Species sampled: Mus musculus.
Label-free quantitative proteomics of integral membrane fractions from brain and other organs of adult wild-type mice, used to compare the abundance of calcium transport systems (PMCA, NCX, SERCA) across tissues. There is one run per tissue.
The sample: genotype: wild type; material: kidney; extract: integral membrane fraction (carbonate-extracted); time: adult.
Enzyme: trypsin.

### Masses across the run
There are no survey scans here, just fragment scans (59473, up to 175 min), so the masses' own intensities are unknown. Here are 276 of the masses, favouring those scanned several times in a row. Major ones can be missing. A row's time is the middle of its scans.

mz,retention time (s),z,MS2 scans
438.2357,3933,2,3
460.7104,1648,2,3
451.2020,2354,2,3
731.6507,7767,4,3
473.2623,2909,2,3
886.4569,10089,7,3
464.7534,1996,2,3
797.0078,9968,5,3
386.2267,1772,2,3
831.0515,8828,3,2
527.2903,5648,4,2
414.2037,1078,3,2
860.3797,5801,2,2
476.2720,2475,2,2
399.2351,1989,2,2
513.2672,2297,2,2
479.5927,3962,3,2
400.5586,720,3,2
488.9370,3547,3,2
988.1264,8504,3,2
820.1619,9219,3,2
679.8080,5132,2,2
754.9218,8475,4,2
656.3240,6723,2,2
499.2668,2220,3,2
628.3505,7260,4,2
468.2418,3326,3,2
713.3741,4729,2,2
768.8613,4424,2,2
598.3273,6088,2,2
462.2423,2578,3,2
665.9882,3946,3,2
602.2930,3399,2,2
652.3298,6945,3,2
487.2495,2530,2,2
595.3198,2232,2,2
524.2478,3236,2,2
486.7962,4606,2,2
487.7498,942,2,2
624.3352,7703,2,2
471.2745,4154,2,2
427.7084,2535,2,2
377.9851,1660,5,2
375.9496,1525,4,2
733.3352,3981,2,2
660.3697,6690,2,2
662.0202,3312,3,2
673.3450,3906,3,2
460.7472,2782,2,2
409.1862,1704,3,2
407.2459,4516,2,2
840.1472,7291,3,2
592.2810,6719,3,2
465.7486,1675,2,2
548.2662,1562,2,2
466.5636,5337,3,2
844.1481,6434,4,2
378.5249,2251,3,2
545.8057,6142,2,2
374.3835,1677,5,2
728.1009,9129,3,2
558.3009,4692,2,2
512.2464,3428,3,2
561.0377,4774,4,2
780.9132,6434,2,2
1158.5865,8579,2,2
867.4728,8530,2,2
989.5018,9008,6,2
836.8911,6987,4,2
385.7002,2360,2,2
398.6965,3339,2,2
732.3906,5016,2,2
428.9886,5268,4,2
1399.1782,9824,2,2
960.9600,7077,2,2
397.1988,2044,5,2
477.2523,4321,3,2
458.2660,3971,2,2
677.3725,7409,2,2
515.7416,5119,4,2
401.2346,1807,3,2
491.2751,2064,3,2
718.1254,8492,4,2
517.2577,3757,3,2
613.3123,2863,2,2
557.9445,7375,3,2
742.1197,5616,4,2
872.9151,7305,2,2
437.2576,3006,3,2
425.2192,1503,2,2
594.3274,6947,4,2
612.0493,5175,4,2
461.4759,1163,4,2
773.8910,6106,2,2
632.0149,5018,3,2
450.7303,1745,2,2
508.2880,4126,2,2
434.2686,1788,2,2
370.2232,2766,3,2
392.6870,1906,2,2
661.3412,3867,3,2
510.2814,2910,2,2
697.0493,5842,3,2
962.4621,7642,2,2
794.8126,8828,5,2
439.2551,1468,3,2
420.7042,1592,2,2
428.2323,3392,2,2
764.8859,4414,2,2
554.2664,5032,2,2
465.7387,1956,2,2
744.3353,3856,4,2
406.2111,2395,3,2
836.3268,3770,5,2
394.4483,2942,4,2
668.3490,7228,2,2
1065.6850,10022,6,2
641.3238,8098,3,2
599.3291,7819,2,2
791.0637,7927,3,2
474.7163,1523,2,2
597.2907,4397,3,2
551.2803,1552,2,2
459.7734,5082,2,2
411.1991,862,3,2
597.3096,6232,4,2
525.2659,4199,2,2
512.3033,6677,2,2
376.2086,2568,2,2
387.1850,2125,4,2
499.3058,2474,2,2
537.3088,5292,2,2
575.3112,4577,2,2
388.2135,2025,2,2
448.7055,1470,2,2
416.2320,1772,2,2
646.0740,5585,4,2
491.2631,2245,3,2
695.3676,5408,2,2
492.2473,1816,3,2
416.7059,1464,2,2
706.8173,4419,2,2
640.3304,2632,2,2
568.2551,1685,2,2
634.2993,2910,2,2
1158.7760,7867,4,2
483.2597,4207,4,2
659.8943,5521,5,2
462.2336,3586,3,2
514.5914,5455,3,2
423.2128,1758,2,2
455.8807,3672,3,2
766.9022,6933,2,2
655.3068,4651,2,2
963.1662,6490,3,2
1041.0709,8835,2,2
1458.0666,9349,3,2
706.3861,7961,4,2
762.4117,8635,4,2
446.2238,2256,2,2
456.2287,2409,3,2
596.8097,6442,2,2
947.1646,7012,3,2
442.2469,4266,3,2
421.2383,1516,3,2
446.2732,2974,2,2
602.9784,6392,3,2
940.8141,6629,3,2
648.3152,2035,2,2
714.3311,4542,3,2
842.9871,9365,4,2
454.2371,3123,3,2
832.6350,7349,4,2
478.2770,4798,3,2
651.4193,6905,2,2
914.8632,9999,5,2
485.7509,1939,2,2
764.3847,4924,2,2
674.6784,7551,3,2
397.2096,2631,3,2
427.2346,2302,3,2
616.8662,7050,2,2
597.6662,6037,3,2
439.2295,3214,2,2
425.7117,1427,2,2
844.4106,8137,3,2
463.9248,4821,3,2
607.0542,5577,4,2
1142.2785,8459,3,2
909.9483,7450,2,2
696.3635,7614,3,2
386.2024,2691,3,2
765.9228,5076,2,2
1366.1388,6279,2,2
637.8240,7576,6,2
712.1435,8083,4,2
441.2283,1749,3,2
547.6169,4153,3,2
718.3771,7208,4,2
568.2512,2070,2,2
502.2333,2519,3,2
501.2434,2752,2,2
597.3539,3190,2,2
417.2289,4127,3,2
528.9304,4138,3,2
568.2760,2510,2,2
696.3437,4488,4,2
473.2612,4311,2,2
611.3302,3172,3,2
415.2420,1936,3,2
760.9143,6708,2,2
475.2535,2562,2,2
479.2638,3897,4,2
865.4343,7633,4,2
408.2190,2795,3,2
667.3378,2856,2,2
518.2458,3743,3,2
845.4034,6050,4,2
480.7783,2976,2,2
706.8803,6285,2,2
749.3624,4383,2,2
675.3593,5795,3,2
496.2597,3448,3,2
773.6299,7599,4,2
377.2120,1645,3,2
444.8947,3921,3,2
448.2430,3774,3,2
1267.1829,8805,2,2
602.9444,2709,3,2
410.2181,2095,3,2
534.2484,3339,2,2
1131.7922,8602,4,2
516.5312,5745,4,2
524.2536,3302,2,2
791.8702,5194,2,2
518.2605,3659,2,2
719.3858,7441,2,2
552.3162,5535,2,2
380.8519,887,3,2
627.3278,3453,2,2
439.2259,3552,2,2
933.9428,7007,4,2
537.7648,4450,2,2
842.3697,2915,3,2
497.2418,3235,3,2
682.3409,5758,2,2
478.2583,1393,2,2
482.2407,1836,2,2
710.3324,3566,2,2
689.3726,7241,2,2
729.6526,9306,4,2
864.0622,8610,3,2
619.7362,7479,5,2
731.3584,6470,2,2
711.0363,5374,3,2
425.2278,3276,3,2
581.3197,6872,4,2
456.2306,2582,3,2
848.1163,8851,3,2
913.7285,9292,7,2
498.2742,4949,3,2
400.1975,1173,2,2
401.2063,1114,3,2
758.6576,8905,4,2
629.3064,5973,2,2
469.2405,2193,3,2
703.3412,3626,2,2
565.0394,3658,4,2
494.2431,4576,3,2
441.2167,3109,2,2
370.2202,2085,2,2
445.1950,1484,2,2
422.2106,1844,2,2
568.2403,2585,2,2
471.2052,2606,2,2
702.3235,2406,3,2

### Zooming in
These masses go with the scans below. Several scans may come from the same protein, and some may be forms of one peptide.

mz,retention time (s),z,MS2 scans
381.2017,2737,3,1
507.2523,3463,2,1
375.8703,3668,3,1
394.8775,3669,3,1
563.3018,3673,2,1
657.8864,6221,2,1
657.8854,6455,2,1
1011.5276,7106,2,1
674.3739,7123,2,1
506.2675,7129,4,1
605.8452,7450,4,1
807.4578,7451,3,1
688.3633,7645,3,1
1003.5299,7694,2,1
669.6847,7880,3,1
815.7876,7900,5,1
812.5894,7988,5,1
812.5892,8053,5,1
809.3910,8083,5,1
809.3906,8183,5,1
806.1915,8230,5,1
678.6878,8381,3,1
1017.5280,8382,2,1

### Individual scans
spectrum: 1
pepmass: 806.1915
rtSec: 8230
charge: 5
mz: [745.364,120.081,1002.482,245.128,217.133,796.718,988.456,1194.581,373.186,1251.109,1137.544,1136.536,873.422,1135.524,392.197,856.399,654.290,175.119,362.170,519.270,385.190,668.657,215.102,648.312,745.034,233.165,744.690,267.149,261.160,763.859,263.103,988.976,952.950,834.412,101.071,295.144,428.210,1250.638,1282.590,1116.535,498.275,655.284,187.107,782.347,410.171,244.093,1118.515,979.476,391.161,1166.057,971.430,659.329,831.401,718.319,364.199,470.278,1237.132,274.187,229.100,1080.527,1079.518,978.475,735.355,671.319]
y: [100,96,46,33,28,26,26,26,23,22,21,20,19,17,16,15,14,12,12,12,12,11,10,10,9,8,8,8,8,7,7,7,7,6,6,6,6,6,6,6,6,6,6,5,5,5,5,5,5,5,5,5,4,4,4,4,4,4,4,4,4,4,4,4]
Peaks accounted for: y(1) = 175.119; y(2) = 274.187; y(4) = 519.270; y(5) = 648.312; y(6) = 745.364; y(6)++ = 373.186; y(7) = 873.422; y(8) = 988.456; y(9) = 1135.524; y(10) = 1282.590; y(12)++ = 763.859; b(2) = 261.160; b(18)++ = 952.950; b(19)++ = 1002.482; b(19)+++ = 668.657; b(21)++ = 1116.535; b(21)+++ = 744.690; b(22)++ = 1166.057; b(23)++ = 1194.581; b(23)+++ = 796.718; b(24)++ = 1251.109; b(24)+++ = 834.412; y(7)-NH3 = 856.399; y(7)-H2O++ = 428.210; y(8)-NH3 = 971.430; a(2) = 233.165; internal SV = 187.107; internal PF-CO = 217.133; internal PM = 229.100; internal DQ = 244.093; internal PF = 245.128; internal FD = 263.103; internal FF-CO = 267.149; internal FF = 295.144; internal GVPM = 385.190; internal FDQ = 391.161; internal PFF = 392.197; internal FFD = 410.171; internal PMVGI = 498.275; internal PFFFD = 654.290; internal PFFFDQ = 782.347; Imm-Q = 101.071; Imm-F = 120.081; y(9) iso1 = 1136.536; y(9) iso2 = 1137.544
Leading candidate: LFVTHGGMNSVMEAVHHGVPMVGIPFFFDQPENMVR, good, 90%

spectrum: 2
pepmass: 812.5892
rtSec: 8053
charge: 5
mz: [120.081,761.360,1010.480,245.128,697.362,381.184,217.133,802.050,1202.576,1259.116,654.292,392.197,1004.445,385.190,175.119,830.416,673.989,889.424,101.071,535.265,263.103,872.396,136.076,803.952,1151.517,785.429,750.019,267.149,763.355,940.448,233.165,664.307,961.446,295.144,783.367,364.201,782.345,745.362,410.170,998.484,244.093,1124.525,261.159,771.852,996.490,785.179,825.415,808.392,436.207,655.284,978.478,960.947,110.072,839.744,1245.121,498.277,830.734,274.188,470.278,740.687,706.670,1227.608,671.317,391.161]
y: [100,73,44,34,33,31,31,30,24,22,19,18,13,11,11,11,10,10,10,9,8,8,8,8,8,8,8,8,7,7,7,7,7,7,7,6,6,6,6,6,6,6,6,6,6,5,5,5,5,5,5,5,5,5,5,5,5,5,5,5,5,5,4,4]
Relative to scan 1, the neutral mass is about 31.99 Da heavier. Shared peaks include that scan's b(2), y(1) and y(2).
Peaks accounted for: y(1) = 175.119; y(2) = 274.188; y(4) = 535.265; y(5) = 664.307; y(6) = 761.360; y(6)++ = 381.184; y(7) = 889.424; y(8) = 1004.445; y(9) = 1151.517; y(12)++ = 771.852; b(2) = 261.159; b(18)++ = 960.947; b(19)++ = 1010.480; b(19)+++ = 673.989; b(21)++ = 1124.525; b(21)+++ = 750.019; b(23)++ = 1202.576; b(23)+++ = 802.050; b(24)++ = 1259.116; b(24)+++ = 839.744; y(6)-CH4SO = 697.362; y(7)-CH4SO = 825.415; y(7)-NH3 = 872.396; y(7)-H2O++ = 436.207; y(8)-CH4SO = 940.448; a(2) = 233.165; internal PF-CO = 217.133; internal DQ = 244.093; internal PF = 245.128; internal FD = 263.103; internal FF-CO = 267.149; internal FF = 295.144; internal GVPM = 385.190; internal FDQ = 391.161; internal PFF = 392.197; internal FFD = 410.170; internal PMVGI = 498.277; internal PFFFD = 654.292; internal PFFFDQ = 782.345; Imm-Q = 101.071; Imm-H = 110.072; Imm-F = 120.081; b(18)++ iso1 = 961.446
Leading candidate: LFVTHGGMNSVM[Oxidation]EAVHHGVPMVGIPFFFDQPENM[Oxidation]VR, tentative, 60%; LFVTHGGM[Oxidation]NSVMEAVHHGVPMVGIPFFFDQPENM[Oxidation]VR, speculative, 30%

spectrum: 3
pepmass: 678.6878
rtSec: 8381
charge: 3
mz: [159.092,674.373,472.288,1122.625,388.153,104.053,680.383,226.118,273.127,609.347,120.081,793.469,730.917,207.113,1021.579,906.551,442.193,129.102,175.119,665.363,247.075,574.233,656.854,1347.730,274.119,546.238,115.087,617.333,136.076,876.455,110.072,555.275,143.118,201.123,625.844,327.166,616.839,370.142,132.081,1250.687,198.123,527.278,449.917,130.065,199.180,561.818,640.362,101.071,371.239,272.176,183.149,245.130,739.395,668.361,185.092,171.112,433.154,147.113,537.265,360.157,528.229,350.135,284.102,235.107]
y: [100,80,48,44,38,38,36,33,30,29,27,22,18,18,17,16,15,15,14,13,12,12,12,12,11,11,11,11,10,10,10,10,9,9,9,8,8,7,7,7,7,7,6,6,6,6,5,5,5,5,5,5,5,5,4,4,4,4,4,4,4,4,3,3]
Peaks accounted for: y(1) = 175.119; y(4) = 472.288; y(5) = 609.347; y(6) = 680.383; y(7) = 793.469; y(8) = 906.551; y(9) = 1021.579; y(10) = 1122.625; y(10)++ = 561.818; y(11) = 1250.687; y(11)++ = 625.844; y(12) = 1347.730; y(12)++ = 674.373; y(13)++ = 730.917; b(2) = 273.127; b(3) = 388.153; b(4) = 574.233; y(11)-H2O++ = 616.839; y(11)-NH3++ = 617.333; y(12)-H2O++ = 665.363; b(3)-H2O = 370.142; a(2) = 245.130; a(3) = 360.157; a(4) = 546.238; internal PS = 185.092; internal PQ-CO = 198.123; internal SI = 201.123; internal PQ = 226.118; internal MD = 247.075; internal PQT = 327.166; internal MDW = 433.154; internal PQTD = 442.193; internal PQTDL = 555.275; internal PQTDLL = 668.361; Imm-Q = 101.071; Imm-M = 104.053; Imm-H = 110.072; Imm-W = 159.092
Leading candidate: [Formyl]-IMDWLPQTDLLAHPSIR, good, 85%

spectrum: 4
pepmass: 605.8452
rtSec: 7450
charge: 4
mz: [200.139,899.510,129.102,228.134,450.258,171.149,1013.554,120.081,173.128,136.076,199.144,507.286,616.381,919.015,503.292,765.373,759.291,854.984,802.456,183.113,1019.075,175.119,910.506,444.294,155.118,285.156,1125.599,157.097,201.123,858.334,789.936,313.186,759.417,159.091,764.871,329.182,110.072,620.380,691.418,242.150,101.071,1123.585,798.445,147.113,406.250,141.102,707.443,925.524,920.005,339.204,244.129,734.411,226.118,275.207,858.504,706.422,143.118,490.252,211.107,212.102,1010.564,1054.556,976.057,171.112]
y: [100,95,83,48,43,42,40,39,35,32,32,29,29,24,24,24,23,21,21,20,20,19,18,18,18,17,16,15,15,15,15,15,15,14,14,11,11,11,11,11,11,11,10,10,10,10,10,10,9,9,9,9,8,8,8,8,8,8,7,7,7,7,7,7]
Peaks accounted for: y(1) = 147.113; y(2) = 275.207; y(3) = 406.250; y(5) = 620.380; y(6) = 691.418; y(8) = 925.524; y(9) = 1054.556; y(10) = 1125.599; y(13)++ = 734.411; y(14)++ = 798.445; y(15)++ = 854.984; y(16)++ = 919.015; y(18)++ = 1019.075; b(2) = 228.134; b(3) = 285.156; y(1)-H2O = 129.102; y(14)-NH3++ = 789.936; y(16)-NH3++ = 910.506; y(18)-NH3++ = 1010.564; b(2)-NH3 = 211.107; a(2) = 200.139; internal GVS-H2O = 226.118; internal GVS = 244.129; internal SIQ = 329.182; Imm-Q = 101.071; Imm-F = 120.081
Leading candidate: NLGVSIQLQTLKAESFALTMKK, firm, 99%

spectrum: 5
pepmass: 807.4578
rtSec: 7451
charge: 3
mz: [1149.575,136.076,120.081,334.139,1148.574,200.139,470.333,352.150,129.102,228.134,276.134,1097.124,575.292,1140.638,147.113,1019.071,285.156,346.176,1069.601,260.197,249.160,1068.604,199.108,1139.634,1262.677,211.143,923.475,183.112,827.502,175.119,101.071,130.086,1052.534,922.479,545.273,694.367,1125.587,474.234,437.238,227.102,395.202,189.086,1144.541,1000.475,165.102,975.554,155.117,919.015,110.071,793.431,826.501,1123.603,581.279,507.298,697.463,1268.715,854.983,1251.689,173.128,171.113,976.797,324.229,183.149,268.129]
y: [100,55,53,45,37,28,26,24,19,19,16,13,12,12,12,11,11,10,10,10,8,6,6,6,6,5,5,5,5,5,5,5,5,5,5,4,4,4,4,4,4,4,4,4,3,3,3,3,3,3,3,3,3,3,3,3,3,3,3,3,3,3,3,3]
The same neutral mass as scan 4, at another charge and at about the same time. Recurring here: scan 4's b(2), b(3), y(1), y(10), y(15)++, y(16)++ and y(18)++.
Peaks accounted for: y(1) = 147.113; y(4) = 507.298; y(10) = 1125.587; y(15)++ = 854.983; y(16)++ = 919.015; y(17)++ = 975.554; y(18)++ = 1019.071; y(19)++ = 1068.604; y(20)++ = 1097.124; b(2) = 228.134; b(3) = 285.156; y(1)-H2O = 129.102; y(1)-NH3 = 130.086; b(3)-NH3 = 268.129; a(2) = 200.139; internal LTM = 346.176; Imm-Q = 101.071; Imm-F = 120.081
Leading candidate: NLGVSIQLQTLKAESFALTMKK, good, 90%
Further peaks fit a co-eluting peptide: TSYIPEEVLWGYR (2+, m/z 806.91): y(1) = 175.119; b(2) = 189.086; b(3) = 352.150; y(3) = 395.202; y(4) = 581.279; y(5) = 694.367; y(6) = 793.431; y(7) = 922.479; y(9) = 1148.574

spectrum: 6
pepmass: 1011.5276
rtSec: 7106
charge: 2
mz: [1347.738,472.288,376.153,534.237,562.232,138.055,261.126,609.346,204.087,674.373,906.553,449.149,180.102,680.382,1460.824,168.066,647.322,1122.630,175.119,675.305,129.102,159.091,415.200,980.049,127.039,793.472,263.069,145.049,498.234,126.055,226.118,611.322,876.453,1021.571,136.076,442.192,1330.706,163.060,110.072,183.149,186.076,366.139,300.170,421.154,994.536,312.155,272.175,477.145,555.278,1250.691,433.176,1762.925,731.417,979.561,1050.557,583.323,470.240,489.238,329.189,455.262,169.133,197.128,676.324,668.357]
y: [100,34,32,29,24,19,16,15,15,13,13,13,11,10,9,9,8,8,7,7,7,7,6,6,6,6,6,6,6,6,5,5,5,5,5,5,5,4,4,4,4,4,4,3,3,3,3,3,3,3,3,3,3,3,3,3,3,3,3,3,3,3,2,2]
Compared with scan 3, the neutral mass is about 12.00 Da lighter. Recurring here: that scan's y(6), y(7), y(8), y(9), y(10), y(11), y(12) and y(12)++. Moved by the same mass: scan 3's b(2) to 261.126, b(3) to 376.153, b(4) to 562.232.
Peaks accounted for: y(1) = 175.119; y(4) = 472.288; y(5) = 609.346; y(6) = 680.382; y(7) = 793.472; y(8) = 906.553; y(9) = 1021.571; y(10) = 1122.630; y(11) = 1250.691; y(12) = 1347.738; y(12)++ = 674.373; y(13) = 1460.824; b(2) = 261.126; b(3) = 376.153; b(4) = 562.232; y(4)-NH3 = 455.262; y(12)-NH3 = 1330.706; b(2)-CH4SO = 197.128; b(3)-CH4SO = 312.155; b(4)-CH4SO = 498.234; b(5)-CH4SO = 611.322; a(4) = 534.237; internal PQ = 226.118; internal M[Oxidation]D = 263.069; internal WL-CO = 272.175; internal WL = 300.170; internal DWL = 415.200; internal PQTD = 442.192; internal M[Oxidation]DW = 449.149; internal PQTDL = 555.278; internal PQTDLL = 668.357; Imm-H = 110.072; Imm-W = 159.091
Leading candidate: IM[Oxidation]DWLPQTDLLAHPSIR, firm, 99%

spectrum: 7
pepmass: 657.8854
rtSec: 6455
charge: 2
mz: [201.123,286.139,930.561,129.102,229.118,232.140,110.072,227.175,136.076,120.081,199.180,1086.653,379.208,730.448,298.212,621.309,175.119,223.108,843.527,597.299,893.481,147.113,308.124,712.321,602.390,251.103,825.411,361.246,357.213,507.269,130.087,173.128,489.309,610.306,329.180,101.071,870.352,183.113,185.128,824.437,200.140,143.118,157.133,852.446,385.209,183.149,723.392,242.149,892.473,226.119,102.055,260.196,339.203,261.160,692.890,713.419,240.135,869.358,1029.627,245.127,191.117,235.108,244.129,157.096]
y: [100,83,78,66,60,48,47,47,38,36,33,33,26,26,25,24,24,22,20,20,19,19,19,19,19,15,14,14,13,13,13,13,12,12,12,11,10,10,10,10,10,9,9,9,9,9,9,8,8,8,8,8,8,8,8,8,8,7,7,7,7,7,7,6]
Peaks accounted for: y(1) = 147.113; y(2) = 260.196; y(3) = 361.246; y(4) = 489.309; y(5) = 602.390; y(6) = 730.448; y(7) = 843.527; y(8) = 930.561; y(9) = 1029.627; y(10) = 1086.653; b(2) = 229.118; b(3) = 286.139; b(4) = 385.209; y(1)-H2O = 129.102; y(1)-NH3 = 130.087; y(6)-NH3 = 713.419; y(6)-NH3++ = 357.213; a(2) = 201.123; internal GVS-H2O = 226.119; internal GVS = 244.129; internal SIQ = 329.180; Imm-Q = 101.071
Leading candidate: N[Deamidated]LGVSIQLQTLK, good, 95%

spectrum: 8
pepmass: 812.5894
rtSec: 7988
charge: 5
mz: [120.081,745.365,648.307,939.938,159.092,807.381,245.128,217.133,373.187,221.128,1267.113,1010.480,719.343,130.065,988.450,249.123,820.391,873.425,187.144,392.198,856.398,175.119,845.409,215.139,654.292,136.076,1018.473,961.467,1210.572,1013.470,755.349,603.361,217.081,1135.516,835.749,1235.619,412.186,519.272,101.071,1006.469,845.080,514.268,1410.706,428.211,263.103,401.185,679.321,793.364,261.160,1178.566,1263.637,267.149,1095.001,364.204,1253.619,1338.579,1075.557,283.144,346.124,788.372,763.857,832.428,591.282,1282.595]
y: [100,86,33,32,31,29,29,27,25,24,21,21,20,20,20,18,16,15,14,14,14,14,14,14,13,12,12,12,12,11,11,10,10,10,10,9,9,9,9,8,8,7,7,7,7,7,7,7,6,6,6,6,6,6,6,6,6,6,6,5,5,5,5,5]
Peaks accounted for: y(1) = 175.119; y(4) = 519.272; y(5) = 648.307; y(6) = 745.365; y(6)++ = 373.187; y(7) = 873.425; y(8) = 988.450; y(9) = 1135.516; y(10) = 1282.595; y(12)++ = 763.857; y(13)++ = 820.391; b(2) = 261.160; b(19)++ = 1010.480; b(21)+++ = 755.349; b(22)+++ = 788.372; b(23)++ = 1210.572; b(23)+++ = 807.381; b(24)++ = 1267.113; b(24)+++ = 845.080; y(7)-NH3 = 856.398; y(7)-H2O++ = 428.211; internal PF-CO = 217.133; internal PF = 245.128; internal FD = 263.103; internal PFF = 392.198; internal GVPM[Oxidation] = 401.185; internal PM[Oxidation]VGI = 514.268; internal PFFFD = 654.292; Imm-Q = 101.071; Imm-F = 120.081; b(24)+++ iso1 = 845.409
Leading candidate: LFVTHGGMNSVM[Oxidation]EAVHHGVPM[Oxidation]VGIPFFFDQPENMVR, tentative, 40%; LFVTHGGM[Oxidation]NSVMEAVHHGVPM[Oxidation]VGIPFFFDQPENMVR, speculative, 30%; LFVTHGGM[Oxidation]NSVM[Oxidation]EAVHHGVPMVGIPFFFDQPENMVR, speculative, 20%

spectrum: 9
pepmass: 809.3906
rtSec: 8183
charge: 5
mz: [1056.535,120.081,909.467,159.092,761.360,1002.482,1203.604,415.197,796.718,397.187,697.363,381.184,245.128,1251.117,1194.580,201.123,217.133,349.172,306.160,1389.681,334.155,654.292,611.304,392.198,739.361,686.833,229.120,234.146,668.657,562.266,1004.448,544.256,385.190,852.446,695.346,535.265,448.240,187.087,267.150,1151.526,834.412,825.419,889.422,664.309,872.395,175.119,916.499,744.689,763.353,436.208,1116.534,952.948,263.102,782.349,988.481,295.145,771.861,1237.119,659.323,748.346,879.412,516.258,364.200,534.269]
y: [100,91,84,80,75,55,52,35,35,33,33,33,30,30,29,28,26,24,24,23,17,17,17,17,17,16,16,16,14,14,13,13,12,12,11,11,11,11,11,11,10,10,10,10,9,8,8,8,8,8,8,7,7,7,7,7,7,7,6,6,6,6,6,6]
Relative to scan 1, the neutral mass is about 16.00 Da heavier. The peaks in common include scan 1's b(19)+++, b(21)++, b(21)+++, b(23)++, b(23)+++, b(24)++, b(24)+++ and y(1). Shifted by that mass, divided by the ion's charge: scan 1's y(4) to 535.265, y(5) to 664.309, y(6) to 761.360, y(6)++ to 381.184, y(7) to 889.422.
Peaks accounted for: y(1) = 175.119; y(4) = 535.265; y(5) = 664.309; y(6) = 761.360; y(6)++ = 381.184; y(7) = 889.422; y(8) = 1004.448; y(12)++ = 771.861; b(18)++ = 952.948; b(19)++ = 1002.482; b(19)+++ = 668.657; b(21)++ = 1116.534; b(21)+++ = 744.689; b(23)++ = 1194.580; b(23)+++ = 796.718; b(24)++ = 1251.117; b(24)+++ = 834.412; y(6)-CH4SO = 697.363; y(7)-CH4SO = 825.419; y(7)-NH3 = 872.395; y(7)-H2O++ = 436.208; internal GVPM = 385.190; internal PFF = 392.198; internal PFFFD = 654.292; internal PFFFDQ = 782.349; Imm-F = 120.081
Leading candidate: LFVTHGGMNSVMEAVHHGVPMVGIPFFFDQPENM[Oxidation]VR, good, 90%
Further peaks fit a co-eluting peptide: EVWFFGLQYVDSK (2+, m/z 809.40): b(2) = 229.120; y(2) = 234.146; y(3) = 349.172; b(3) = 415.197; y(4) = 448.240; b(4) = 562.266; y(5) = 611.304; y(6) = 739.361; y(7) = 852.446; y(8) = 909.467; y(9) = 1056.535; y(10) = 1203.604; y(11) = 1389.681

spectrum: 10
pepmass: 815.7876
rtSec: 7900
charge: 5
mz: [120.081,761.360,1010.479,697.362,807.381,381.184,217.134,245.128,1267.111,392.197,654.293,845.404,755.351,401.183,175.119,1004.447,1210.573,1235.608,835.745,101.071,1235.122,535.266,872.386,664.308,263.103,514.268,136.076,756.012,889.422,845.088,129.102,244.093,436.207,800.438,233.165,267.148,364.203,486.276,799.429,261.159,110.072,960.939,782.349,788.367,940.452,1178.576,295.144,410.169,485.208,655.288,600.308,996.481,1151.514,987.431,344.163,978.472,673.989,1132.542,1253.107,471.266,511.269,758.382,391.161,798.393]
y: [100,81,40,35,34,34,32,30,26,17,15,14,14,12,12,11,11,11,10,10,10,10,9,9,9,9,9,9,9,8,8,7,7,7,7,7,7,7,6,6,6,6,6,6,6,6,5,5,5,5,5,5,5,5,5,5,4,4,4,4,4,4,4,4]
Peaks accounted for: y(1) = 175.119; y(4) = 535.266; y(5) = 664.308; y(6) = 761.360; y(6)++ = 381.184; y(7) = 889.422; y(8) = 1004.447; y(9) = 1151.514; b(2) = 261.159; b(21)+++ = 755.351; b(22)+++ = 788.367; b(23)++ = 1210.573; b(23)+++ = 807.381; b(24)++ = 1267.111; y(4)-CH4SO = 471.266; y(5)-CH4SO = 600.308; y(6)-CH4SO = 697.362; y(7)-NH3 = 872.386; y(7)-H2O++ = 436.207; y(8)-CH4SO = 940.452; a(2) = 233.165; internal PF-CO = 217.134; internal DQ = 244.093; internal PF = 245.128; internal FD = 263.103; internal FF-CO = 267.148; internal FF = 295.144; internal FDQ = 391.161; internal PFF = 392.197; internal FFD = 410.169; internal PFFFD = 654.293; internal PFFFDQ = 782.349; Imm-Q = 101.071; Imm-H = 110.072; Imm-F = 120.081
Leading candidate: LFVTHGGMNSVM[Dioxidation]EAVHHGVPMVGIPFFFDQPENM[Oxidation]VR, speculative, 15%; LFVTHGGM[Dioxidation]NSVMEAVHHGVPMVGIPFFFDQPENM[Oxidation]VR, speculative, 10%; LFVTHGGMNSVMEAVHHGVPM[Dioxidation]VGIPFFFDQPENM[Oxidation]VR, speculative, 10%

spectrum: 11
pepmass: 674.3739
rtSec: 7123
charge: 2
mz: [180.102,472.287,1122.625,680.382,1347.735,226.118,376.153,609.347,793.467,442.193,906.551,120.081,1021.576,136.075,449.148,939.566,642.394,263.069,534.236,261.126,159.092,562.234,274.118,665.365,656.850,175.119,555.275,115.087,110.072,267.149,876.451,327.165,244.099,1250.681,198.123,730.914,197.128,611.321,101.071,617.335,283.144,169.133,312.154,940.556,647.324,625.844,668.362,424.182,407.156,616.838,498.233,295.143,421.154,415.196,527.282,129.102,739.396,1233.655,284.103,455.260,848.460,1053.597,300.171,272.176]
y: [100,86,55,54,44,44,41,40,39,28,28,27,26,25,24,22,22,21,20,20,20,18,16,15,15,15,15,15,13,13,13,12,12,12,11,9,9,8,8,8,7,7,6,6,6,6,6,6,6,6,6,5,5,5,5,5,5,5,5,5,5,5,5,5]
Compared with scan 6, the neutral mass is about 674.31 Da lighter. Shared peaks include that scan's y(4), y(5), y(6), y(7), y(8), y(9), y(10) and y(11).
Peaks accounted for: y(1) = 175.119; y(4) = 472.287; y(5) = 609.347; y(6) = 680.382; y(7) = 793.467; y(8) = 906.551; y(9) = 1021.576; y(10) = 1122.625; y(11) = 1250.681; y(11)++ = 625.844; b(2) = 226.118; b(3) = 327.165; b(4) = 442.193; b(5) = 555.275; b(6) = 668.362; b(7) = 739.396; b(8) = 876.451; y(4)-NH3 = 455.260; y(11)-NH3 = 1233.655; y(11)-H2O++ = 616.838; y(11)-NH3++ = 617.335; b(4)-H2O = 424.182; a(2) = 198.123; a(5) = 527.282; a(8) = 848.460; prec-H2O++ = 665.365; prec = 1347.735; Imm-Q = 101.071; Imm-H = 110.072
Leading candidate: PQTDLLAHPSIR, firm, 99%

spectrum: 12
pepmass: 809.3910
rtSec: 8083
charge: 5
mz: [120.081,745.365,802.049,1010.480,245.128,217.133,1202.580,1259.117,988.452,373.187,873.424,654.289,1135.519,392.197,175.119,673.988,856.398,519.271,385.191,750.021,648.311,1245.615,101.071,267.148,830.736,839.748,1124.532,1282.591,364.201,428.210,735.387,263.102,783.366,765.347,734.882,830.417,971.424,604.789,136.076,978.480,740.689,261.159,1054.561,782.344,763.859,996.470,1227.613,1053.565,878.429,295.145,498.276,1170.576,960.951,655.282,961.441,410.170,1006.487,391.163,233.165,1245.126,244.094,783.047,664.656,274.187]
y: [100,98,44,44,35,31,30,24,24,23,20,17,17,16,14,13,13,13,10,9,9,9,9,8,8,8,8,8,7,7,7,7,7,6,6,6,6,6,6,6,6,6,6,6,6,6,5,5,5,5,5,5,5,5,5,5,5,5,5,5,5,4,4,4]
Relative to scan 1, the neutral mass is about 16.00 Da heavier. Recurring here: that scan's y(5), y(6), y(6)++, y(7), y(8), y(9), y(10) and y(12)++. Moved by the same mass, divided by the ion's charge: that scan's b(18)++ to 960.951, b(19)++ to 1010.480, b(19)+++ to 673.988, b(21)++ to 1124.532, b(21)+++ to 750.021.
Peaks accounted for: y(1) = 175.119; y(2) = 274.187; y(4) = 519.271; y(5) = 648.311; y(6) = 745.365; y(6)++ = 373.187; y(7) = 873.424; y(8) = 988.452; y(9) = 1135.519; y(10) = 1282.591; y(12)++ = 763.859; b(2) = 261.159; b(18)++ = 960.951; b(19)++ = 1010.480; b(19)+++ = 673.988; b(21)++ = 1124.532; b(21)+++ = 750.021; b(22)+++ = 783.047; b(23)++ = 1202.580; b(23)+++ = 802.049; b(24)++ = 1259.117; b(24)+++ = 839.748; y(7)-NH3 = 856.398; y(7)-H2O++ = 428.210; y(8)-NH3 = 971.424; a(2) = 233.165; internal PF-CO = 217.133; internal DQ = 244.094; internal PF = 245.128; internal FD = 263.102; internal FF-CO = 267.148; internal FF = 295.145; internal GVPM = 385.191; internal FDQ = 391.163; internal PFF = 392.197; internal FFD = 410.170; internal PMVGI = 498.276; internal PFFFD = 654.289; Imm-Q = 101.071; Imm-F = 120.081
Leading candidate: LFVTHGGMNSVM[Oxidation]EAVHHGVPMVGIPFFFDQPENMVR, tentative, 50%; LFVTHGGM[Oxidation]NSVMEAVHHGVPMVGIPFFFDQPENMVR, tentative, 40%

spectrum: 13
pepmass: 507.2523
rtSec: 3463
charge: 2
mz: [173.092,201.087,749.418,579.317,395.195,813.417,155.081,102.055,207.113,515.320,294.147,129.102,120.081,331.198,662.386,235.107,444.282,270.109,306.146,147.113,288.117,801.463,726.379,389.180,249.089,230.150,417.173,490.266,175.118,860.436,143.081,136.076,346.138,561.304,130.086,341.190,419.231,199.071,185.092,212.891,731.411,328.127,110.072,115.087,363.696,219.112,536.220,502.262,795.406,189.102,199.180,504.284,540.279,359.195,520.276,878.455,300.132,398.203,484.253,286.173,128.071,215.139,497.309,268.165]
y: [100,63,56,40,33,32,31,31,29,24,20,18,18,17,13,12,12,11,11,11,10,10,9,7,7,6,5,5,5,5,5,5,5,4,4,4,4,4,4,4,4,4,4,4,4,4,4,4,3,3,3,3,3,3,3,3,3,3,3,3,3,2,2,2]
Peaks accounted for: y(1) = 147.113; y(2) = 294.147; y(3) = 395.195; y(5) = 579.317; y(6) = 726.379; y(6)++ = 363.696; y(7) = 813.417; b(2) = 201.087; b(3) = 288.117; y(1)-H2O = 129.102; y(1)-NH3 = 130.086; y(2)-CH4SO = 230.150; y(3)-CH4SO = 331.198; y(4)-CH4SO = 444.282; y(4)-H2O = 490.266; y(5)-CH4SO = 515.320; y(5)-H2O = 561.304; y(6)-CH4SO = 662.386; y(7)-CH4SO = 749.418; y(7)-H2O = 795.406; y(7)-H2O++ = 398.203; y(8)-CH4SO = 878.455; b(3)-H2O = 270.109; b(4)-H2O = 417.173; a(2) = 173.092; internal SF-CO = 207.113; internal LT = 215.139; internal FA = 219.112; internal SF = 235.107; internal TM[Oxidation] = 249.089; internal ALT-H2O = 268.165; internal ALT = 286.173; internal SFA = 306.146; internal SFAL = 419.231; Imm-E = 102.055; Imm-F = 120.081
Leading candidate: AESFALTM[Oxidation]K, firm, 99%

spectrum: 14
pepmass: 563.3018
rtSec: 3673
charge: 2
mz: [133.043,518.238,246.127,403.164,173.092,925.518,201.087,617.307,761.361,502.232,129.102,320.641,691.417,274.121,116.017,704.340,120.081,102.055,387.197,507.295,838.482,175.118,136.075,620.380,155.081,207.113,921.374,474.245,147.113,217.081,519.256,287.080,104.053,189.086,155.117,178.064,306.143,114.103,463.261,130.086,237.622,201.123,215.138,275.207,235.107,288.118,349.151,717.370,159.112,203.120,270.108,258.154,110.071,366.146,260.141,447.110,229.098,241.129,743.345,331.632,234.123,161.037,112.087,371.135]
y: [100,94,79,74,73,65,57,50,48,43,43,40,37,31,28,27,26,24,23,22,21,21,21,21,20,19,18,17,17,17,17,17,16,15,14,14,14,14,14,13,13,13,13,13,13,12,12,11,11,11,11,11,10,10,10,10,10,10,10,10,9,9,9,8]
Against scan 4, the neutral mass is about 1294.76 Da lighter. Recurring here: scan 4's y(1), y(2), y(5), y(6) and y(8).
Peaks accounted for: y(1) = 147.113; y(2) = 275.207; y(4) = 507.295; y(5) = 620.380; y(6) = 691.417; y(7) = 838.482; y(8) = 925.518; y(8)++ = 463.261; b(2) = 201.087; b(3) = 288.118; y(1)-H2O = 129.102; y(1)-NH3 = 130.086; b(3)-H2O = 270.108; a(2) = 173.092; internal SFA = 306.143; Imm-E = 102.055; Imm-M = 104.053; Imm-F = 120.081
Leading candidate: AESFALTMKK, firm, 99%

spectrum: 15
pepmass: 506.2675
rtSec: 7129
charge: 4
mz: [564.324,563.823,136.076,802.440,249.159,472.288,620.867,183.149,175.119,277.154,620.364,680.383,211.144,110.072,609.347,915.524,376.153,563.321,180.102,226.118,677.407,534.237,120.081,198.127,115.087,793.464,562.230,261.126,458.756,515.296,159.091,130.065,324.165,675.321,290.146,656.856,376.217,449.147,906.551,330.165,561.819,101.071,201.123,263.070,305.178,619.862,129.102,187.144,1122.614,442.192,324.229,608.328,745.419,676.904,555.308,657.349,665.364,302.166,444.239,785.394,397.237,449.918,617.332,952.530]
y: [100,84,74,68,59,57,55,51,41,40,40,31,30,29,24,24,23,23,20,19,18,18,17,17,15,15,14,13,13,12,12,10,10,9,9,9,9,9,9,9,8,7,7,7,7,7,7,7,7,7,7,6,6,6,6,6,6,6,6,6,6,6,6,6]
The same neutral mass as scan 6, at another charge and at about the same time. The peaks in common include scan 6's b(4), y(1), y(4), y(5), y(6), y(7), y(8) and y(10).
Peaks accounted for: y(1) = 175.119; y(4) = 472.288; y(5) = 609.347; y(5)++ = 305.178; y(6) = 680.383; y(7) = 793.464; y(7)++ = 397.237; y(8) = 906.551; y(10) = 1122.614; y(10)++ = 561.819; y(12)+++ = 449.918; b(2) = 261.126; b(3) = 376.153; b(4) = 562.230; b(5) = 675.321; y(11)-NH3++ = 617.332; y(12)-H2O++ = 665.364; a(4) = 534.237; internal TDL = 330.165; internal PQTD = 442.192; internal M[Oxidation]DW = 449.147; Imm-Q = 101.071; Imm-H = 110.072; Imm-W = 159.091
Leading candidate: IM[Oxidation]DWLPQTDLLAHPSIR, firm, 99%

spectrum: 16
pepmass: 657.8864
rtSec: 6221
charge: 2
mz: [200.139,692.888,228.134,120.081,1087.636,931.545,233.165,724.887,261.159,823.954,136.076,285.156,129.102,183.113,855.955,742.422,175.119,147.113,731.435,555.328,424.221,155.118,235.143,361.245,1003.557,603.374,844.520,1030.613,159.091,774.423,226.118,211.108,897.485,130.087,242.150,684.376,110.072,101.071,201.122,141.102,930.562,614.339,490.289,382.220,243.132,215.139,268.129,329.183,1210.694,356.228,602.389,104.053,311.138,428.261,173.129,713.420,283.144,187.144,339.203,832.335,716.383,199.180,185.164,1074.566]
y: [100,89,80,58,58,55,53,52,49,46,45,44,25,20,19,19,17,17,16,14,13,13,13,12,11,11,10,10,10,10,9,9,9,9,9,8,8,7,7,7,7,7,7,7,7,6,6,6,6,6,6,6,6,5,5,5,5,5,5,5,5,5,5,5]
Against scan 5, the neutral mass is about 1105.59 Da lighter. Recurring here: scan 5's b(2), b(3) and y(1).
Peaks accounted for: y(1) = 147.113; y(3) = 361.245; y(4) = 490.289; y(5) = 603.374; y(6) = 731.435; y(7) = 844.520; y(8) = 931.545; y(9) = 1030.613; y(10) = 1087.636; b(2) = 228.134; b(3) = 285.156; y(1)-H2O = 129.102; y(1)-NH3 = 130.087; y(6)-H2O = 713.420; b(2)-NH3 = 211.108; b(3)-NH3 = 268.129; a(2) = 200.139; internal SIQ = 329.183; Imm-Q = 101.071
Leading candidate: NLGVSIQLQ[Deamidated]TLK, fair, 80%; NLGVSIQ[Deamidated]LQTLK, speculative, 15%

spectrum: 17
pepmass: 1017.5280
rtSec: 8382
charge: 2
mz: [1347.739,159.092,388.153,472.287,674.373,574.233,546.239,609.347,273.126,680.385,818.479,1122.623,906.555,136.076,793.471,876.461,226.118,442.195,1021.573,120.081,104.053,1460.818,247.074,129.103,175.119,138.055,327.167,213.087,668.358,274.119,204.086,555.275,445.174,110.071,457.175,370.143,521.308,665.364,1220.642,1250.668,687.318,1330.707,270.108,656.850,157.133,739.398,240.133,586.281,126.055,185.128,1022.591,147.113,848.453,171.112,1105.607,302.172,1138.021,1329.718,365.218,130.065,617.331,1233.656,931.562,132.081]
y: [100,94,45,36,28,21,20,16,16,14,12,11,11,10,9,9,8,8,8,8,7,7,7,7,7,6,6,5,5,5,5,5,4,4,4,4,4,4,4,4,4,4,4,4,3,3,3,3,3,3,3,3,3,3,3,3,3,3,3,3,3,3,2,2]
Same neutral mass as scan 3, in a different charge state and at about the same time. Shared peaks include that scan's y(5), y(6), y(7), y(8), y(9), y(10), y(12) and y(12)++.
Peaks accounted for: y(1) = 175.119; y(4) = 472.287; y(5) = 609.347; y(6) = 680.385; y(7) = 793.471; y(8) = 906.555; y(9) = 1021.573; y(10) = 1122.623; y(12) = 1347.739; y(12)++ = 674.373; y(13) = 1460.818; b(2) = 273.126; b(3) = 388.153; b(4) = 574.233; b(5) = 687.318; y(10)-NH3 = 1105.607; y(11)-NH3 = 1233.656; y(11)-NH3++ = 617.331; y(12)-H2O = 1329.718; y(12)-NH3 = 1330.707; y(12)-H2O++ = 665.364; b(3)-H2O = 370.143; a(4) = 546.239; internal LA-CO = 157.133; internal LA = 185.128; internal PQ = 226.118; internal MD = 247.074; internal PQT = 327.167; internal PQTD = 442.195; internal PQTDL = 555.275; internal PQTDLL = 668.358; Imm-M = 104.053; Imm-H = 110.071; Imm-W = 159.092
Leading candidate: [Formyl]-IMDWLPQTDLLAHPSIR, good, 85%

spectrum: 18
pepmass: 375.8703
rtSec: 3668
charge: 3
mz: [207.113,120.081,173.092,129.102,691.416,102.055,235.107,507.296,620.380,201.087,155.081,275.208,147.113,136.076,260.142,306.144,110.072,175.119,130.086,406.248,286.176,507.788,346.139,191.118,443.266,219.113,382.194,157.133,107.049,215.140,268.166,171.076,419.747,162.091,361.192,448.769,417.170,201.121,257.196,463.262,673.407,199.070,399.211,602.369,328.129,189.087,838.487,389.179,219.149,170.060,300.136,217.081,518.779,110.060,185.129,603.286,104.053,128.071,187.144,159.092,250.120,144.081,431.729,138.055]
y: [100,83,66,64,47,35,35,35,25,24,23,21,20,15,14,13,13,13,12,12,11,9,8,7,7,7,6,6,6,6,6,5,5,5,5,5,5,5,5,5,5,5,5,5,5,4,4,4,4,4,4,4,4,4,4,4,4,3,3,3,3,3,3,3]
The same neutral mass as scan 14, in a different charge state and at about the same time. Shared peaks include scan 14's b(2), y(1), y(2), y(4), y(5), y(6), y(7) and y(8)++.
Peaks accounted for: y(1) = 147.113; y(2) = 275.208; y(3) = 406.248; y(4) = 507.296; y(5) = 620.380; y(6) = 691.416; y(7) = 838.487; y(7)++ = 419.747; y(8)++ = 463.262; b(2) = 201.087; y(1)-H2O = 129.102; y(1)-NH3 = 130.086; y(2)-H2O = 257.196; y(5)-H2O = 602.369; y(6)-H2O = 673.407; y(9)-H2O++ = 518.779; a(2) = 173.092; internal AL-CO = 157.133; internal AL = 185.129; internal LT-CO = 187.144; internal ES-CO = 189.087; internal FA-CO = 191.118; internal ES-H2O = 199.070; internal SF-CO = 207.113; internal LT = 215.140; internal ES = 217.081; internal FA = 219.113; internal SF = 235.107; internal MK = 260.142; internal ALT-H2O = 268.166; internal ALT = 286.176; internal SFA = 306.144; internal TMK = 361.192; Imm-E = 102.055; Imm-M = 104.053; Imm-F = 120.081
Leading candidate: AESFALTMKK, firm, 99%

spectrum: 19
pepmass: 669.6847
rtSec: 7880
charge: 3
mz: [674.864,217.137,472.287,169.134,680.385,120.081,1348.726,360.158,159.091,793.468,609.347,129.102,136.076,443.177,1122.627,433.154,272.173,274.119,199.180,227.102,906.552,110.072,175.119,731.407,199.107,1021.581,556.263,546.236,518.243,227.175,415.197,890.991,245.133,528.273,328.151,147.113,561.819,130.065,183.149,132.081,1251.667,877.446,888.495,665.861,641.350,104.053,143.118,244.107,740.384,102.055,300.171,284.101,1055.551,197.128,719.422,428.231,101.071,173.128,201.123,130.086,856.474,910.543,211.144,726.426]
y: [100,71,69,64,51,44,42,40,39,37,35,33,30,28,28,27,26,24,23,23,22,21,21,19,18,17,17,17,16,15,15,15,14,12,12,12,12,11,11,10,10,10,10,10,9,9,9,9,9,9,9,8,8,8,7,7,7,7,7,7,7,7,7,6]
Relative to scan 6, the neutral mass is about 15.01 Da lighter. The peaks in common include scan 6's y(1), y(4), y(5), y(6), y(7), y(8), y(9) and y(10).
Peaks accounted for: y(1) = 175.119; y(4) = 472.287; y(5) = 609.347; y(6) = 680.385; y(7) = 793.468; y(8) = 906.552; y(9) = 1021.581; y(10) = 1122.627; y(10)++ = 561.819; y(11) = 1251.667; y(12) = 1348.726; y(12)++ = 674.864; y(13)++ = 731.407; b(2) = 245.133; b(3) = 360.158; b(4) = 546.236; y(12)-H2O++ = 665.861; a(2) = 217.137; a(4) = 518.243; internal SI-CO = 173.128; internal LP-CO = 183.149; internal PQ[Deamidated]-CO = 199.107; internal LL-CO = 199.180; internal SI = 201.123; internal LP = 211.144; internal PQ[Deamidated] = 227.102; internal LL = 227.175; internal WL = 300.171; internal PQ[Deamidated]T = 328.151; internal DWL = 415.197; internal MDW = 433.154; internal PQ[Deamidated]TD = 443.177; internal PQ[Deamidated]TDL = 556.263; Imm-M = 104.053; Imm-H = 110.072; Imm-W = 159.091
Leading candidate: IMDWLPQ[Deamidated]TDLLAHPSIR, firm, 99%

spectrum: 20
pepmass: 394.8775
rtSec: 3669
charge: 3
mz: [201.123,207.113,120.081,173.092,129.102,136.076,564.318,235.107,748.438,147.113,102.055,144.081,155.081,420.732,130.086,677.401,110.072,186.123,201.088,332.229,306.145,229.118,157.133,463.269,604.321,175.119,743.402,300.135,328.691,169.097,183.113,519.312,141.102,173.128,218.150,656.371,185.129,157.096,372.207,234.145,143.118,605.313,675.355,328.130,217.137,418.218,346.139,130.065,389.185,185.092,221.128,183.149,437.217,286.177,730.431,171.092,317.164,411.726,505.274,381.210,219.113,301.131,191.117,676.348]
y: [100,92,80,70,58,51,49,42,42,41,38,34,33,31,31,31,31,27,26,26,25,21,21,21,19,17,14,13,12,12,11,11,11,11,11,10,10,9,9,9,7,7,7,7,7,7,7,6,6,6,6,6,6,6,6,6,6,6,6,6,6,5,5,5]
Relative to scan 18, the neutral mass is about 57.02 Da heavier. The peaks in common include that scan's b(2) and y(1). Moved by the same mass: that scan's y(2) to 332.229, y(3) to 463.269, y(4) to 564.318, y(5) to 677.401, y(6) to 748.438.
Peaks accounted for: y(1) = 147.113; y(2) = 332.229; y(3) = 463.269; y(4) = 564.318; y(5) = 677.401; y(6) = 748.438; b(2) = 201.088; y(1)-H2O = 129.102; y(1)-NH3 = 130.086; y(6)-H2O = 730.431; a(2) = 173.092; internal ALT = 286.177; internal SFA = 306.145; Imm-E = 102.055; Imm-F = 120.081
Leading candidate: AESFALTMK[Carbamidomethyl]K, fair, 75%

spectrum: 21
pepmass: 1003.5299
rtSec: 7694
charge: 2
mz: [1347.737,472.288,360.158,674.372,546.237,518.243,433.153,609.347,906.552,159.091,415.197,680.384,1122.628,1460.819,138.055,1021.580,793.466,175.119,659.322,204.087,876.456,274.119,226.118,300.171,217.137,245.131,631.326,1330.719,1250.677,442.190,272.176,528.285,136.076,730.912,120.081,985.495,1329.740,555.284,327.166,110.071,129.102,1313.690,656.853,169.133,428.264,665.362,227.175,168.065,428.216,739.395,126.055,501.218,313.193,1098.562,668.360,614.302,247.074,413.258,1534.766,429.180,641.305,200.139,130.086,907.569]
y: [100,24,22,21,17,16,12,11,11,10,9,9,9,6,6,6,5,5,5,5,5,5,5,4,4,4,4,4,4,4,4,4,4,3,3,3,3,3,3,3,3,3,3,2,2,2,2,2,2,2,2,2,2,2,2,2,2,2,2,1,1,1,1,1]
Against scan 19, this peptide measures about 0.99 Da lighter. Recurring here: scan 19's y(1), y(4), y(5), y(6), y(7), y(8), y(9) and y(10). Moved by the same mass, divided by the ion's charge: that scan's y(11) to 1250.677, y(12) to 1347.737, y(12)++ to 674.372, y(13)++ to 730.912.
Peaks accounted for: y(1) = 175.119; y(4) = 472.288; y(5) = 609.347; y(6) = 680.384; y(7) = 793.466; y(8) = 906.552; y(9) = 1021.580; y(10) = 1122.628; y(11) = 1250.677; y(12) = 1347.737; y(12)++ = 674.372; y(13) = 1460.819; y(13)++ = 730.912; b(2) = 245.131; b(3) = 360.158; b(4) = 546.237; b(5) = 659.322; b(13) = 1534.766; y(12)-NH3 = 1330.719; y(12)-H2O++ = 665.362; b(5)-H2O = 641.305; a(2) = 217.137; a(4) = 518.243; a(5) = 631.326; internal PQ = 226.118; internal LL = 227.175; internal MD = 247.074; internal WL-CO = 272.176; internal WL = 300.171; internal PQT = 327.166; internal DWL = 415.197; internal MDW = 433.153; internal PQTD = 442.190; internal PQTDLL = 668.360; Imm-H = 110.071; Imm-W = 159.091
Leading candidate: IMDWLPQTDLLAHPSIR, firm, 99%

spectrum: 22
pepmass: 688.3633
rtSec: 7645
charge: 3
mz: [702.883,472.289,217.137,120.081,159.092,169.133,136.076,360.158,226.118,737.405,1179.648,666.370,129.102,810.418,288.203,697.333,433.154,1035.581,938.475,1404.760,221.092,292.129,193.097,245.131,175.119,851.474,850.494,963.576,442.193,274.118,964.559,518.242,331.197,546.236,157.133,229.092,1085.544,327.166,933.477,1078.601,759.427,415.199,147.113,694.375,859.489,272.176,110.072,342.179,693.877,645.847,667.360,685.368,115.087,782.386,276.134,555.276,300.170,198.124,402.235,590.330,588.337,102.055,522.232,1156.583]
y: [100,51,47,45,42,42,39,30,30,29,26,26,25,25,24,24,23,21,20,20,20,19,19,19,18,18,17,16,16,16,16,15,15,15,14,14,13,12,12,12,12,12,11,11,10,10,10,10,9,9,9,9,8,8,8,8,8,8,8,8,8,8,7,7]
Against scan 21, the neutral mass is about 57.02 Da heavier. Recurring here: that scan's b(2), b(3), b(4), y(1) and y(4). Moved by the same mass: scan 21's y(5) to 666.370, y(6) to 737.405, y(7) to 850.494, y(8) to 963.576, y(9) to 1078.601.
Peaks accounted for: y(1) = 175.119; y(2) = 288.203; y(4) = 472.289; y(5) = 666.370; y(6) = 737.405; y(7) = 850.494; y(8) = 963.576; y(9) = 1078.601; y(10) = 1179.648; y(10)++ = 590.330; y(12) = 1404.760; y(12)++ = 702.883; y(13)++ = 759.427; b(2) = 245.131; b(3) = 360.158; b(4) = 546.236; y(11)-NH3++ = 645.847; y(12)-H2O++ = 693.877; y(12)-NH3++ = 694.375; a(2) = 217.137; a(4) = 518.242; internal PQ-CO = 198.124; internal PQ = 226.118; internal WL-CO = 272.176; internal WL = 300.170; internal PQT = 327.166; internal DWL = 415.199; internal MDW = 433.154; internal PQTD = 442.193; internal PQTDL = 555.276; Imm-H = 110.072; Imm-W = 159.092
Leading candidate: IMDWLPQTDLLAH[Carbamidomethyl]PSIR, good, 90%

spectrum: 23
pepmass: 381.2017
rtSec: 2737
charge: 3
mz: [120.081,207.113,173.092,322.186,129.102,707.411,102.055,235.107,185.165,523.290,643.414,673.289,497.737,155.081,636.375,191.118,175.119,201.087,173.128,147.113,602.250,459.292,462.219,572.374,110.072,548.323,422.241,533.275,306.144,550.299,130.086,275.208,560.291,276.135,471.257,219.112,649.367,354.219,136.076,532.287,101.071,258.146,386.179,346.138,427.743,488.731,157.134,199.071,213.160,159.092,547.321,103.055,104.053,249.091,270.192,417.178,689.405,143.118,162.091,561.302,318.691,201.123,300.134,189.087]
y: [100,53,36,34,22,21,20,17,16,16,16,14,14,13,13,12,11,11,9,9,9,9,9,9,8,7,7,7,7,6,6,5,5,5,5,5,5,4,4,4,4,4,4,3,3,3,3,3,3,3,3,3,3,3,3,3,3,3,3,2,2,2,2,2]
Compared with scan 18, this peptide measures about 15.99 Da heavier. Recurring here: scan 18's b(2), y(1) and y(2). Moved by the same mass, divided by the ion's charge: scan 18's y(3) to 422.241, y(4) to 523.290, y(5) to 636.375, y(6) to 707.411, y(7)++ to 427.743.
Peaks accounted for: y(1) = 147.113; y(2) = 275.208; y(3) = 422.241; y(4) = 523.290; y(5) = 636.375; y(5)++ = 318.691; y(6) = 707.411; y(7)++ = 427.743; y(8)++ = 471.257; b(2) = 201.087; y(1)-H2O = 129.102; y(1)-NH3 = 130.086; y(4)-CH4SO = 459.292; y(5)-CH4SO = 572.374; y(6)-CH4SO = 643.414; y(6)-H2O = 689.405; b(4)-H2O = 417.178; a(2) = 173.092; internal SFA = 306.144; Imm-E = 102.055; Imm-M = 104.053; Imm-F = 120.081
Leading candidate: AESFALTM[Oxidation]KK, firm, 99%

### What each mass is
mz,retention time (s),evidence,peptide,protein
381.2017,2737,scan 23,AESFALTM[Oxidation]KK,Ugt3a2
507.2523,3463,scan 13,AESFALTM[Oxidation]K,Ugt3a2
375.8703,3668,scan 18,AESFALTMKK,Ugt3a2
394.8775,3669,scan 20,AESFALTMK[Carbamidomethyl]K (uncertain),"Ugt3a2, if the peptide is right"
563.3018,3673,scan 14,AESFALTMKK,Ugt3a2
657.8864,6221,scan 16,NLGVSIQLQ[Deamidated]TLK (site uncertain),Ugt3a2 (or a close relative)
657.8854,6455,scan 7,N[Deamidated]LGVSIQLQTLK,Ugt3a2 (or a close relative)
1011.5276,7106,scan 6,IM[Oxidation]DWLPQTDLLAHPSIR,Ugt3a2
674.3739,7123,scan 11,PQTDLLAHPSIR,Ugt3a2
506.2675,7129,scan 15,IM[Oxidation]DWLPQTDLLAHPSIR,Ugt3a2
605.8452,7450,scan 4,NLGVSIQLQTLKAESFALTMKK,Ugt3a2
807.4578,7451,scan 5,NLGVSIQLQTLKAESFALTMKK,Ugt3a2
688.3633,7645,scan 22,IMDWLPQTDLLAH[Carbamidomethyl]PSIR,Ugt3a2
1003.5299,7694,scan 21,IMDWLPQTDLLAHPSIR,Ugt3a2
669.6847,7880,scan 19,IMDWLPQ[Deamidated]TDLLAHPSIR,Ugt3a2
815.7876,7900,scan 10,LFVTHGGMNSVM[Dioxidation]EAVHHGVPMVGIPFFFDQPENM[Oxidation]VR (only a guess),"Ugt3a2, if the peptide is right"
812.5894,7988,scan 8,LFVTHGGMNSVM[Oxidation]EAVHHGVPM[Oxidation]VGIPFFFDQPENMVR (site uncertain),Ugt3a2
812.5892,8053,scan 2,LFVTHGGMNSVM[Oxidation]EAVHHGVPMVGIPFFFDQPENM[Oxidation]VR (site uncertain),Ugt3a2
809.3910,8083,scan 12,LFVTHGGMNSVM[Oxidation]EAVHHGVPMVGIPFFFDQPENMVR (site uncertain),Ugt3a2
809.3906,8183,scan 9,LFVTHGGMNSVMEAVHHGVPMVGIPFFFDQPENM[Oxidation]VR,Ugt3a2
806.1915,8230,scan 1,LFVTHGGMNSVMEAVHHGVPMVGIPFFFDQPENMVR,Ugt3a2
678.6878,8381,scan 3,[Formyl]-IMDWLPQTDLLAHPSIR,Ugt3a2
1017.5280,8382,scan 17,[Formyl]-IMDWLPQTDLLAHPSIR,Ugt3a2

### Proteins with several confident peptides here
- Scans 1, 2, 3, 4, 5, 6, 7, 8, 9, 11, 12, 13, 14, 15, 16, 17, 18, 19, 21, 22 and 23: 7 peptides of UDP-glucuronosyltransferase 3A2 (Ugt3a2, Q8JZZ0). These scans cover residues 348-400 and 405-426 of its 523 residues. 1 of the peptides could also come from a close relative. Scans 10 and 20 may belong here too.